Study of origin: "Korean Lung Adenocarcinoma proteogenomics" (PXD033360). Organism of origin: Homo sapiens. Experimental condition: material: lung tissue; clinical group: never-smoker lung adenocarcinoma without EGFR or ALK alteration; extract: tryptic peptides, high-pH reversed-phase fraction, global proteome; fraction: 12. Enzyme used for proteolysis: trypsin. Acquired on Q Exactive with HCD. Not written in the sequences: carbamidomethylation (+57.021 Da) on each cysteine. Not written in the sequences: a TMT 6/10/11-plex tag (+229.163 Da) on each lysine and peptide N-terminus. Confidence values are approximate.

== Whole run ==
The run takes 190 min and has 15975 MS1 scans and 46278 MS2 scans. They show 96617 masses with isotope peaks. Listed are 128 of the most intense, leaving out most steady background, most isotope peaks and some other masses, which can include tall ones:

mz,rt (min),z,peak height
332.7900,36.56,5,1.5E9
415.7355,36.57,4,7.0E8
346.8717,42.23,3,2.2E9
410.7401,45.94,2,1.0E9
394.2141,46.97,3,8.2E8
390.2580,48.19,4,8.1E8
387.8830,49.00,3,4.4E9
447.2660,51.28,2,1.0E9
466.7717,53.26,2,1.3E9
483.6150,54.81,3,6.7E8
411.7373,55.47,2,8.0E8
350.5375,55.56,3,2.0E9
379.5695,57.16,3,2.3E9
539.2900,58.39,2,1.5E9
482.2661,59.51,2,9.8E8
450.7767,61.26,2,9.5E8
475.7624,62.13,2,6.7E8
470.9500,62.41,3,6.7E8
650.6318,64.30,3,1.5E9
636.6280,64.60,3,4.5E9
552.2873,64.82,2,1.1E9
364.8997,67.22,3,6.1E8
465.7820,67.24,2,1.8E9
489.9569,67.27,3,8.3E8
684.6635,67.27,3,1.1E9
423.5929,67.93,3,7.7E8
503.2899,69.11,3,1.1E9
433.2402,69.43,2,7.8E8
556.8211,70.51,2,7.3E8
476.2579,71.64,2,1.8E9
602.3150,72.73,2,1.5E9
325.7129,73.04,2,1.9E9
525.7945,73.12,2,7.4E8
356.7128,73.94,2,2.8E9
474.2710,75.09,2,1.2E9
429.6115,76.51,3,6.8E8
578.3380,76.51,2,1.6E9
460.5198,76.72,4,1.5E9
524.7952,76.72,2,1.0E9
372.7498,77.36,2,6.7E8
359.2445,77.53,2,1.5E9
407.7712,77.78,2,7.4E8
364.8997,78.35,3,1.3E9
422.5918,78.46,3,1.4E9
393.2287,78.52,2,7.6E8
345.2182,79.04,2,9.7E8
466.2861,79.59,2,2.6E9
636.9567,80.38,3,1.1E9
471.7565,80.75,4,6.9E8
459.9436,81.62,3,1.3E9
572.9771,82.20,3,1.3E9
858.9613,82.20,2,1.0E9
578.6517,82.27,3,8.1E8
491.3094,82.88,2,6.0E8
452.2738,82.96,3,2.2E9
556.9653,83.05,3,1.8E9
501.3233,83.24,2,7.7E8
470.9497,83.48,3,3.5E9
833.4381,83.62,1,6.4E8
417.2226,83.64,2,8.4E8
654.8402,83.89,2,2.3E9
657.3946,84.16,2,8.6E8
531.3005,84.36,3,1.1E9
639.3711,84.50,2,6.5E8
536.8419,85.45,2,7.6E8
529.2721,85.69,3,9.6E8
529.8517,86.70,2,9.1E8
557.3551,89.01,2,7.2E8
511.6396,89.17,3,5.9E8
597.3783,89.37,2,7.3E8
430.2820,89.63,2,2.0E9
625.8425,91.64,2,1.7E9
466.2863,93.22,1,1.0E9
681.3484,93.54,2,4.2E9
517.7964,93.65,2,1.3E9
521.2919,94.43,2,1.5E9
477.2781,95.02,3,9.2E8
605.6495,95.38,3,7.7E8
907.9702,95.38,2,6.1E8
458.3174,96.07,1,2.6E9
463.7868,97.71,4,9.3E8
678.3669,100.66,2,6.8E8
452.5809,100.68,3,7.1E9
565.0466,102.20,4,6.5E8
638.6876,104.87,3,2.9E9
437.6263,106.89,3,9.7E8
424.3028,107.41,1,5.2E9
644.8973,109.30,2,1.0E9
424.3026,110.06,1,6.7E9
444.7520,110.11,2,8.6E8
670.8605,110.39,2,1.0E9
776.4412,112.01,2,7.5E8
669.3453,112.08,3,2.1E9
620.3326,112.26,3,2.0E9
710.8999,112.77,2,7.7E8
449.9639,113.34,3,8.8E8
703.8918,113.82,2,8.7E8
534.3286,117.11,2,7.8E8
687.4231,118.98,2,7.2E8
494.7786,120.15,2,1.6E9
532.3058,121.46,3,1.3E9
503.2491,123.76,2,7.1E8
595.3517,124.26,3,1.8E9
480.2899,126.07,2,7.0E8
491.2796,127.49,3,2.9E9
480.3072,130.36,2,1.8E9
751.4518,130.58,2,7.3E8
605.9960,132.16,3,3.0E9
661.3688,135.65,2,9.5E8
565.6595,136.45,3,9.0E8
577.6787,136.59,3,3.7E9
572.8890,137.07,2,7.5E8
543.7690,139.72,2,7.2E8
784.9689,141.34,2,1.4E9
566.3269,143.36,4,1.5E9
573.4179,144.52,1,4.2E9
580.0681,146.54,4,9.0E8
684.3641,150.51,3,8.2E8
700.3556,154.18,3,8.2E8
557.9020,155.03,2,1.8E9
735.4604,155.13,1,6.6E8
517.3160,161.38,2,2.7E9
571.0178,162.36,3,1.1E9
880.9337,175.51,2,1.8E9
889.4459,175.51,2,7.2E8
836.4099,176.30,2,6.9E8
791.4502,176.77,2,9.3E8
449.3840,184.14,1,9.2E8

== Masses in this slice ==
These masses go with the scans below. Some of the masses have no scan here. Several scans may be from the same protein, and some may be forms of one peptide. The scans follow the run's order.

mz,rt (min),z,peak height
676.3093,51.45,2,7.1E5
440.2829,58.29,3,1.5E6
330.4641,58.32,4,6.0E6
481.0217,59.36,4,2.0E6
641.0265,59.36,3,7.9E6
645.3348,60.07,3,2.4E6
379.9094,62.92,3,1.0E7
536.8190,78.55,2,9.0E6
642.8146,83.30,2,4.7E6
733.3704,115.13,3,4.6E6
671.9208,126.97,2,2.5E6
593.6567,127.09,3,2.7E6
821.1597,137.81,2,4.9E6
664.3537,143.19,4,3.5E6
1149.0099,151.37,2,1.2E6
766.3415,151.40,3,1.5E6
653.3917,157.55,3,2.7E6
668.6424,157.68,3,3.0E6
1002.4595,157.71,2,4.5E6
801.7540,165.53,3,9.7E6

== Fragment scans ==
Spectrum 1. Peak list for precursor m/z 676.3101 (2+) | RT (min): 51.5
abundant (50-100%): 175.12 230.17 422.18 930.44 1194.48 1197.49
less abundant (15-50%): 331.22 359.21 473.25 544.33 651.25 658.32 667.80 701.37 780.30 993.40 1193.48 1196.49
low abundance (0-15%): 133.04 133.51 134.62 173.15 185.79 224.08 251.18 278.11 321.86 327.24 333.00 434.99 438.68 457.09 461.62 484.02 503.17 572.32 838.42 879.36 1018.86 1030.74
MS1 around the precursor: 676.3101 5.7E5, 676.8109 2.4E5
Ranking:
1) ENVEGGDCSR (firm)
From: Laminin subunit alpha-2 (LAMA2, P24043)
Peak annotations:
133.04 → imm. C(cam)
175.12 → y1
230.17 → intact tag
331.22 → a1
359.21 → b1
422.18 → y3
473.25 → b2
544.33 → a3
572.32 → b3
651.25 → y6
667.80 → parent-NH3 2+
701.37 → b4
780.30 → y7
879.36 → y8
930.44 → b7
993.40 → y9

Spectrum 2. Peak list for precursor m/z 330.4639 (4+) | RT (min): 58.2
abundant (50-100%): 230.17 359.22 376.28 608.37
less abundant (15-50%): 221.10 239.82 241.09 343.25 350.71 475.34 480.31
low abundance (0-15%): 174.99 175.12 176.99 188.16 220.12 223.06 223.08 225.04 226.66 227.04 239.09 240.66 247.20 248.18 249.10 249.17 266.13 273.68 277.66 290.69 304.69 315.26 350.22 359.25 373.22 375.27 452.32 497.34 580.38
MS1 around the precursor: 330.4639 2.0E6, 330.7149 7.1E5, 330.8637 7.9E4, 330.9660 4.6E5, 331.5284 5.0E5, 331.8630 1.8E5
Ranking:
1) LHQHVVK (firm)
From: Type 2 phosphatidylinositol 4,5-bisphosphate 4-phosphatase (PIP4P2, Q8N4L2)
Peak annotations:
230.17 → intact tag
240.66 → b2 2+
266.13 → int HQ
304.69 → b3 2+
315.26 → a1
343.25 → b1
359.25 → y1-NH3
373.22 → b4 2+
376.28 → y1
452.32 → a2
475.34 → y2
480.31 → b2
580.38 → a3
608.37 → b3

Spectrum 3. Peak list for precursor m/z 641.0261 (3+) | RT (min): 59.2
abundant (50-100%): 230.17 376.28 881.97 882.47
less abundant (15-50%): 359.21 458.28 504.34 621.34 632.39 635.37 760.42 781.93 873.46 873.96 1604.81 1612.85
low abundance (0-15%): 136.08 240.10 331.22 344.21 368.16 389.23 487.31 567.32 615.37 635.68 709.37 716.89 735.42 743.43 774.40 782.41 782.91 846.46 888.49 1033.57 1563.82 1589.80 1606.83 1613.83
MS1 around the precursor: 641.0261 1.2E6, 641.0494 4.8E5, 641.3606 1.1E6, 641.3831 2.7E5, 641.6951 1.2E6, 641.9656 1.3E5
Ranking:
1) EVYRQQQQQQK (firm)
From: Heterogeneous nuclear ribonucleoprotein D-like (HNRNPDL, O14979)
Peak annotations:
136.08 → imm. Y
230.17 → intact tag
331.22 → a1
359.21 → b1
376.28 → y1
389.23 → b4 2+
458.28 → b2
487.31 → y2-NH3
504.34 → y2
615.37 → y3-NH3
621.34 → b3
632.39 → y3
709.37 → b9 2+
743.43 → y4-NH3
760.42 → b4-NH3
781.93 → y10 2+
1033.57 → b6

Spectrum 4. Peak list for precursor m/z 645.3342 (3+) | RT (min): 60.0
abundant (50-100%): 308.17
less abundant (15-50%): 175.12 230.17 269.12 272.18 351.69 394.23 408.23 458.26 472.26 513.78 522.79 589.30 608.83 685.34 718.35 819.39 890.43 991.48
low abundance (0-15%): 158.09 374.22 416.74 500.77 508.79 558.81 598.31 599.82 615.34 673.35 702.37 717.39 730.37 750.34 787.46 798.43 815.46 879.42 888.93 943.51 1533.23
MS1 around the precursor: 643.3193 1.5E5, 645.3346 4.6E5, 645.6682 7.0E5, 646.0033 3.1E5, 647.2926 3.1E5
Ranking:
1) RNN(deam)SLQTATENTQAR (tentative)
2) RN(deam)NSLQTATENTQAR (tentative)
Localization is not certain.
From: FK506-binding protein 15 (FKBP15, Q5T1M5)
Peak annotations, assuming the first:
158.09 → y1-NH3
175.12 → y1
230.17 → intact tag
308.17 → b3 2+
351.69 → b4 2+
374.22 → y3
408.23 → b5 2+
472.26 → b6 2+
513.78 → b7-H2O 2+
522.79 → b7 2+
589.30 → y5
598.31 → b3-NH3
599.82 → b9-H2O 2+
608.83 → b9 2+
615.34 → b3
673.35 → b10 2+
685.34 → b4-NH3
702.37 → b4
718.35 → y6
730.37 → b11 2+
787.46 → a5
798.43 → b5-NH3
815.46 → b5
819.39 → y7
890.43 → y8
943.51 → b6
991.48 → y9

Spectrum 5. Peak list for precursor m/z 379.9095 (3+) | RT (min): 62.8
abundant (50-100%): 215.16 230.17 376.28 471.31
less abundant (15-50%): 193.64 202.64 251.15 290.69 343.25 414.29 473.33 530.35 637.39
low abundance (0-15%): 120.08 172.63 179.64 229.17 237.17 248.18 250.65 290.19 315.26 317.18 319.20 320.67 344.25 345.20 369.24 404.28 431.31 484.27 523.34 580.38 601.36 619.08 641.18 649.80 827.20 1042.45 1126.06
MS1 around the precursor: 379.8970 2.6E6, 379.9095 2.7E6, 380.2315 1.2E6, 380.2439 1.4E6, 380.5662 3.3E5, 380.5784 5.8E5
Ranking:
1) LAGHGPK (firm)
From: Glycogen debranching enzyme (AGL, P35573)
Peak annotations:
230.17 → intact tag
237.17 → y2 2+
315.26 → a1
343.25 → b1
376.28 → y1
414.29 → b2
471.31 → b3
473.33 → y2
530.35 → y3

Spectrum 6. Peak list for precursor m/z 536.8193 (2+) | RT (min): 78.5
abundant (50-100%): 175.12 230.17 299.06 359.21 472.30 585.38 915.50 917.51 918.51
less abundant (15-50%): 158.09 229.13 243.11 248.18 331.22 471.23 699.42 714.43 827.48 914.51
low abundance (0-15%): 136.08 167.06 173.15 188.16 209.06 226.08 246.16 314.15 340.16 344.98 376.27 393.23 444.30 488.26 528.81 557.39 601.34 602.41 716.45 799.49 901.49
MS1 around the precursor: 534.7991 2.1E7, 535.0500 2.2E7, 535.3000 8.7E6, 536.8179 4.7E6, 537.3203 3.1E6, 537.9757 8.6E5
Ranking:
1) ELINQAR (firm)
From: Laminin subunit alpha-2 (LAMA2, P24043)
Peak annotations:
158.09 → y1-NH3
175.12 → y1
229.13 → y2-NH3
230.17 → intact tag
243.11 → int NQ
246.16 → y2
314.15 → int NQA
331.22 → a1
359.21 → b1
444.30 → a2
471.23 → y4-NH3
472.30 → b2
488.26 → y4
557.39 → a3
585.38 → b3
601.34 → y5
699.42 → b4
714.43 → y6
799.49 → a5
827.48 → b5

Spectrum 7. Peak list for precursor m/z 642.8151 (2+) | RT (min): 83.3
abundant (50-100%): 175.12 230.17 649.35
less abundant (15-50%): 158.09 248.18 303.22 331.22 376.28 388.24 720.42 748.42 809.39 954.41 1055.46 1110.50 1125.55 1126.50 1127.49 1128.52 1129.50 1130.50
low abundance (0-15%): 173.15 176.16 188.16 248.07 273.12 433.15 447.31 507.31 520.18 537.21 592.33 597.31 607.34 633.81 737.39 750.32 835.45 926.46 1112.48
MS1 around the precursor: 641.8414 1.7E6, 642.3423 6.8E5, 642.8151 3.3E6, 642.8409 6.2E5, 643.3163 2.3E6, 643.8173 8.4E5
Ranking:
1) TGFGGVSCDR (firm)
From: Laminin subunit alpha-2 (LAMA2, P24043)
Peak annotations:
158.09 → y1-NH3
175.12 → y1
230.17 → intact tag
248.07 → int SC
273.12 → y2-NH3
303.22 → a1
331.22 → b1
388.24 → b2
433.15 → y3-NH3
507.31 → a3
520.18 → y4-NH3
537.21 → y4
592.33 → b4
633.81 → parent-H2O 2+
649.35 → b5
720.42 → a6
748.42 → b6
750.32 → y7
835.45 → b7
954.41 → y9
1110.50 → b9

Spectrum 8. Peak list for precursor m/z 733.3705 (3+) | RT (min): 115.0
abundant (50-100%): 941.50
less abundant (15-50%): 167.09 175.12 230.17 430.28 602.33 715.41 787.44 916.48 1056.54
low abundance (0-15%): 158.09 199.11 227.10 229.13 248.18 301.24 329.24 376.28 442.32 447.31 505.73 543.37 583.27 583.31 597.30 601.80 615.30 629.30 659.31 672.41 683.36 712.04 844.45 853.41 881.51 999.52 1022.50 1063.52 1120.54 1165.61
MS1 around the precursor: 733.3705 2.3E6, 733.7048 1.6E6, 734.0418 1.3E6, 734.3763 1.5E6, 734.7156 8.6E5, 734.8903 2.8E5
Ranking:
1) VLTEDEM(ox)GHPEIGDAIAR (firm)
From: Farnesyl pyrophosphate synthase (FDPS, P14324)
Peak annotations:
158.09 → y1-NH3
175.12 → y1
199.11 → int PE-CO
227.10 → int PE
229.13 → y2-NH3
230.17 → intact tag
301.24 → a1
329.24 → b1
430.28 → y4
442.32 → b2
543.37 → b3
602.33 → y6
629.30 → b9 2+
672.41 → b4
712.04 → parent-CH4SO 3+
715.41 → y7
787.44 → b5
844.45 → y8
916.48 → b6
941.50 → y9
999.52 → b7-CH4SO
1056.54 → b8-CH4SO
1063.52 → b7
1120.54 → b8

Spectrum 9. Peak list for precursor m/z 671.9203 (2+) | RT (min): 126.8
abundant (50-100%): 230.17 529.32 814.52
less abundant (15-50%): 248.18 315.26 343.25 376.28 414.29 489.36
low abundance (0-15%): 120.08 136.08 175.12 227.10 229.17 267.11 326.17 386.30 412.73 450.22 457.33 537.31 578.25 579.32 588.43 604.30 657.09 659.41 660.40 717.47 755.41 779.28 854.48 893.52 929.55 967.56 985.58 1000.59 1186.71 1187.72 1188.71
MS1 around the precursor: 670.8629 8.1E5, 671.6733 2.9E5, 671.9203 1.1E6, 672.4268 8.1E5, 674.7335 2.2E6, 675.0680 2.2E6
Ranking:
1) LADPEVLK (firm)
From: CCR4-NOT transcription complex subunit 4 (CNOT4, O95628)
Peak annotations:
227.10 → int PE
230.17 → intact tag
315.26 → a1
326.17 → int PEV
343.25 → b1
376.28 → y1
386.30 → a2
414.29 → b2
489.36 → y2
529.32 → b3
588.43 → y3
717.47 → y4
755.41 → b5
814.52 → y5
854.48 → b6
929.55 → y6
967.56 → b7
1000.59 → y7

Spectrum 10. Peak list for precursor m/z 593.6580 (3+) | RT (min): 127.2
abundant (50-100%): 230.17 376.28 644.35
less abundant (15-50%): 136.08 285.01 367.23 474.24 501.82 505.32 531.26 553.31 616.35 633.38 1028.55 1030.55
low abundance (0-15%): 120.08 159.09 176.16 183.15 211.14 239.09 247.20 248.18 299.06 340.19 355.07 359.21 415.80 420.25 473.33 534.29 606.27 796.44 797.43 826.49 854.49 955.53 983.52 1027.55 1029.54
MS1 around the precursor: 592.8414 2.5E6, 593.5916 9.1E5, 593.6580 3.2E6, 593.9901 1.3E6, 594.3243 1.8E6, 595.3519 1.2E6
Ranking:
1) EN(deam)GLPLEYQEK (firm)
From: Gamma-glutamylcyclotransferase (GGCT, O75223)
Peak annotations:
136.08 → imm. Y
183.15 → int LP-CO
211.14 → int LP
230.17 → intact tag
340.19 → int PLE
359.21 → b1
376.28 → y1
474.24 → b2
505.32 → y2
531.26 → b3
616.35 → y3-NH3
633.38 → y3
644.35 → b4
796.44 → y4
826.49 → a6
854.49 → b6
955.53 → a7
983.52 → b7

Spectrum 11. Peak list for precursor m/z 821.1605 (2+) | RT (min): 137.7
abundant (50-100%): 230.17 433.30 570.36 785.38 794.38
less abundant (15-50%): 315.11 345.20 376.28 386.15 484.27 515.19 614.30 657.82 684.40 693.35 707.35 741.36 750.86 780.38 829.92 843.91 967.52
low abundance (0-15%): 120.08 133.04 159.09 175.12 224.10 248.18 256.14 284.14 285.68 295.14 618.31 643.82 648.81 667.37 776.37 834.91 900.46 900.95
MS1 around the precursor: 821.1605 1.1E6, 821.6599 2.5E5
Ranking: not identified

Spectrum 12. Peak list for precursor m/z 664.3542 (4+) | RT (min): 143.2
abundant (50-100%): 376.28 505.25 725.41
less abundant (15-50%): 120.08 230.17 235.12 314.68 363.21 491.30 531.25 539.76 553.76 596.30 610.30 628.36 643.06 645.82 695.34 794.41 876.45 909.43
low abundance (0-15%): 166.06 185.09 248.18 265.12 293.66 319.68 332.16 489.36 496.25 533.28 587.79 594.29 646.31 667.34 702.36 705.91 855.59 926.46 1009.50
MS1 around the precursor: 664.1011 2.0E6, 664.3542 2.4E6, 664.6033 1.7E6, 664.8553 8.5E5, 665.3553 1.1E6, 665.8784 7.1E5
Ranking:
1) FGCTVDM(ox)NIALTTFIPHDK (good)
From: Glycogen debranching enzyme (AGL, P35573)
Peak annotations:
120.08 → imm. F
230.17 → intact tag
235.12 → int PH
314.68 → y3 2+
363.21 → y4 2+
376.28 → y1
491.30 → y2
594.29 → b3
628.36 → y3
667.34 → a4
695.34 → b4
725.41 → y4
794.41 → b5
909.43 → b6

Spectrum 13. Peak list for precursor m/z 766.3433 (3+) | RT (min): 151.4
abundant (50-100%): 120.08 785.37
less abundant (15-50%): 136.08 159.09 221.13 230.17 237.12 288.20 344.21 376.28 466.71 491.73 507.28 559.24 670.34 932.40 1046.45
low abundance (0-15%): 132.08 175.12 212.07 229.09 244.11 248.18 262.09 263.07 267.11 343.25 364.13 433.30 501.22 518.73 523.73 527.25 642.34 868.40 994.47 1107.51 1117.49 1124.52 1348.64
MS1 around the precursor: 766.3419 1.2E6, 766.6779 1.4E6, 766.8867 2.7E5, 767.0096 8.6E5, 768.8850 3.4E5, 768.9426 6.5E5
Ranking:
1) NYYDM(ox)NAANVGWNNSTFA (good)
From: Macrophage migration inhibitory factor (MIF, P14174)
Peak annotations:
120.08 → imm. F
136.08 → imm. Y
159.09 → imm. W
229.09 → int NN
230.17 → intact tag
237.12 → y2
244.11 → int GW
262.09 → int M(ox)N
263.07 → int DM(ox)
344.21 → b1
507.28 → b2
642.34 → a3
670.34 → b3
785.37 → b4
868.40 → b5-CH4SO
932.40 → b5
1046.45 → b6
1117.49 → b7
1124.52 → b8-CH4SO

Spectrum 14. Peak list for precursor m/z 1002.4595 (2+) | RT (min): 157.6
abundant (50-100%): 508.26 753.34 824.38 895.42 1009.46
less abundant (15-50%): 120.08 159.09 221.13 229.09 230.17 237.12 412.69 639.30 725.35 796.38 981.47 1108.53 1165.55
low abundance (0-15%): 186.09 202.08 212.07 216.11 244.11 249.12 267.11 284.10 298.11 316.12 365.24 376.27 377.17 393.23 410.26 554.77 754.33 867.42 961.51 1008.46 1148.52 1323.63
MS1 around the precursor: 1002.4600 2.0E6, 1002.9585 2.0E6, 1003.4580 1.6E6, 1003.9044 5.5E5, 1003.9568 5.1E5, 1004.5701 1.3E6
Relative to scan 13, the neutral mass is about 293.10 Da lighter. Shared peaks include that scan's y2. Moved by the same mass: that scan's b5 to 639.30 (b3 here), b6 to 753.34 (b4 here), b7 to 824.38 (b5 here).
Ranking:
1) YDMNAANVGWNNSTFA (firm)
From: Macrophage migration inhibitory factor (MIF, P14174)
Peak annotations:
120.08 → imm. F
159.09 → imm. W
186.09 → int NA
202.08 → int NS
216.11 → int GW-CO
221.13 → int TF-CO
229.09 → int NN
230.17 → intact tag
237.12 → y2
244.11 → int GW
249.12 → int TF
298.11 → int NNS-H2O
316.12 → int NNS
365.24 → a1
393.23 → b1
508.26 → b2
639.30 → b3
725.35 → a4
753.34 → b4
796.38 → a5
824.38 → b5
867.42 → a6
895.42 → b6
981.47 → a7
1009.46 → b7
1108.53 → b8
1148.52 → b9-NH3
1165.55 → b9

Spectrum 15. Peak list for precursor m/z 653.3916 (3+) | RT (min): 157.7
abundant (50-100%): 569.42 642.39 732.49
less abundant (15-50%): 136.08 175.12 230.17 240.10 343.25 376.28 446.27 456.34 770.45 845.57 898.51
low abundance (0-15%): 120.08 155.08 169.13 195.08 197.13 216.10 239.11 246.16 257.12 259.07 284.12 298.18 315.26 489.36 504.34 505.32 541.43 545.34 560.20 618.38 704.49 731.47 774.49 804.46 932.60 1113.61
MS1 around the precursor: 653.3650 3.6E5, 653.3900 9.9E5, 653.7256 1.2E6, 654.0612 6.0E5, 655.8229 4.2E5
Ranking:
1) ILLYISQQQPVTVAR (firm)
From: FK506-binding protein 15 (FKBP15, Q5T1M5)
Peak annotations:
136.08 → imm. Y
169.13 → int PV-CO
175.12 → y1
197.13 → int PV
216.10 → int SQ
230.17 → intact tag
246.16 → y2
257.12 → int QQ
298.18 → int PVT
315.26 → a1
343.25 → b1
446.27 → y4
456.34 → b2
541.43 → a3
545.34 → y5
569.42 → b3
642.39 → y6
704.49 → a4
732.49 → b4
770.45 → y7
845.57 → b5
898.51 → y8
932.60 → b6
1113.61 → y10

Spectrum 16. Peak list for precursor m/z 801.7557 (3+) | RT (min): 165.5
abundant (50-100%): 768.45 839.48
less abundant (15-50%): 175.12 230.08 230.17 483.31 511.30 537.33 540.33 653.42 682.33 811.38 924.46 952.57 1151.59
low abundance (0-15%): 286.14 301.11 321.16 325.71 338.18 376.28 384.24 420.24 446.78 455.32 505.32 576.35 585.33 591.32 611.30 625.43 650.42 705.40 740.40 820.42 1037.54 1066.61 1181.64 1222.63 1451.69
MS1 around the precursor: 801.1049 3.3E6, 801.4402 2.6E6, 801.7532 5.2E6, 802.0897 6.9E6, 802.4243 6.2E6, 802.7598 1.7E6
Ranking:
1) PGVGLDAINDANLLEACIYR (firm)
From: Farnesyl pyrophosphate synthase (FDPS, P14324)
Peak annotations:
175.12 → y1
230.08 → int ND
230.17 → intact tag
286.14 → int GLD
301.11 → int NDA
321.16 → y2-NH3
338.18 → y2
384.24 → b2
455.32 → a3
483.31 → b3
540.33 → b4
611.30 → y4
625.43 → a5
653.42 → b5
682.33 → y5
768.45 → b6
811.38 → y6
839.48 → b7
924.46 → y7
952.57 → b8
1037.54 → y8
1066.61 → b9
1151.59 → y9
1181.64 → b10
1222.63 → y10
1451.69 → y12

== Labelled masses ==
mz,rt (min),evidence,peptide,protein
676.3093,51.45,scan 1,ENVEGGDCSR,LAMA2
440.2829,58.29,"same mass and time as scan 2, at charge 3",LHQHVVK,PIP4P2
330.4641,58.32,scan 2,LHQHVVK,PIP4P2
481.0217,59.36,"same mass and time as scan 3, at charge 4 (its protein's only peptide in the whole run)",EVYRQQQQQQK,HNRNPDL (rests on one peptide)
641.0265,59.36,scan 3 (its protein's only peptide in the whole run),EVYRQQQQQQK,HNRNPDL (rests on one peptide)
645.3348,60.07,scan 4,RNN(deam)SLQTATENTQAR (site uncertain),FKBP15
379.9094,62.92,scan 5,LAGHGPK,AGL
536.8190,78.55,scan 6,ELINQAR,LAMA2
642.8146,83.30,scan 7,TGFGGVSCDR,LAMA2
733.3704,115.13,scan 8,VLTEDEM(ox)GHPEIGDAIAR,FDPS
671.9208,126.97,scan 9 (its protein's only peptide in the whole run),LADPEVLK,CNOT4 (rests on one peptide)
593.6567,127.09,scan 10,EN(deam)GLPLEYQEK,GGCT
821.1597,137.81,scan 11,unlabelled,-
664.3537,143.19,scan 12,FGCTVDM(ox)NIALTTFIPHDK,AGL
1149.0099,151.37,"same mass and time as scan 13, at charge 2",NYYDM(ox)NAANVGWNNSTFA,MIF
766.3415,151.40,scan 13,NYYDM(ox)NAANVGWNNSTFA,MIF
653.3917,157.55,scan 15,ILLYISQQQPVTVAR,FKBP15
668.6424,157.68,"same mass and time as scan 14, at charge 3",YDMNAANVGWNNSTFA,MIF
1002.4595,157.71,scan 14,YDMNAANVGWNNSTFA,MIF
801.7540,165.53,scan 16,PGVGLDAINDANLLEACIYR,FDPS

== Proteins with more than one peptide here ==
- Scans 1, 6 and 7: 3 peptides of Laminin subunit alpha-2 (LAMA2, P24043). These scans cover residues 446-455, 490-499 and 2132-2138 of its 3122 residues.
- Scans 4 and 15: 2 peptides of FK506-binding protein 15 (FKBP15, Q5T1M5). These scans cover residues 111-125 and 616-630 of its 1219 residues.
- Scans 5 and 12: 2 peptides of Glycogen debranching enzyme (AGL, P35573). These scans cover residues 344-362 and 409-415 of its 1532 residues.
- Scans 8 and 16: 2 peptides of Farnesyl pyrophosphate synthase (FDPS, P14324). These scans cover residues 93-110 and 188-207 of its 419 residues.
- Scans 13 and 14: 2 peptides of Macrophage migration inhibitory factor (MIF, P14174). These scans cover residues 98-115 of its 115 residues.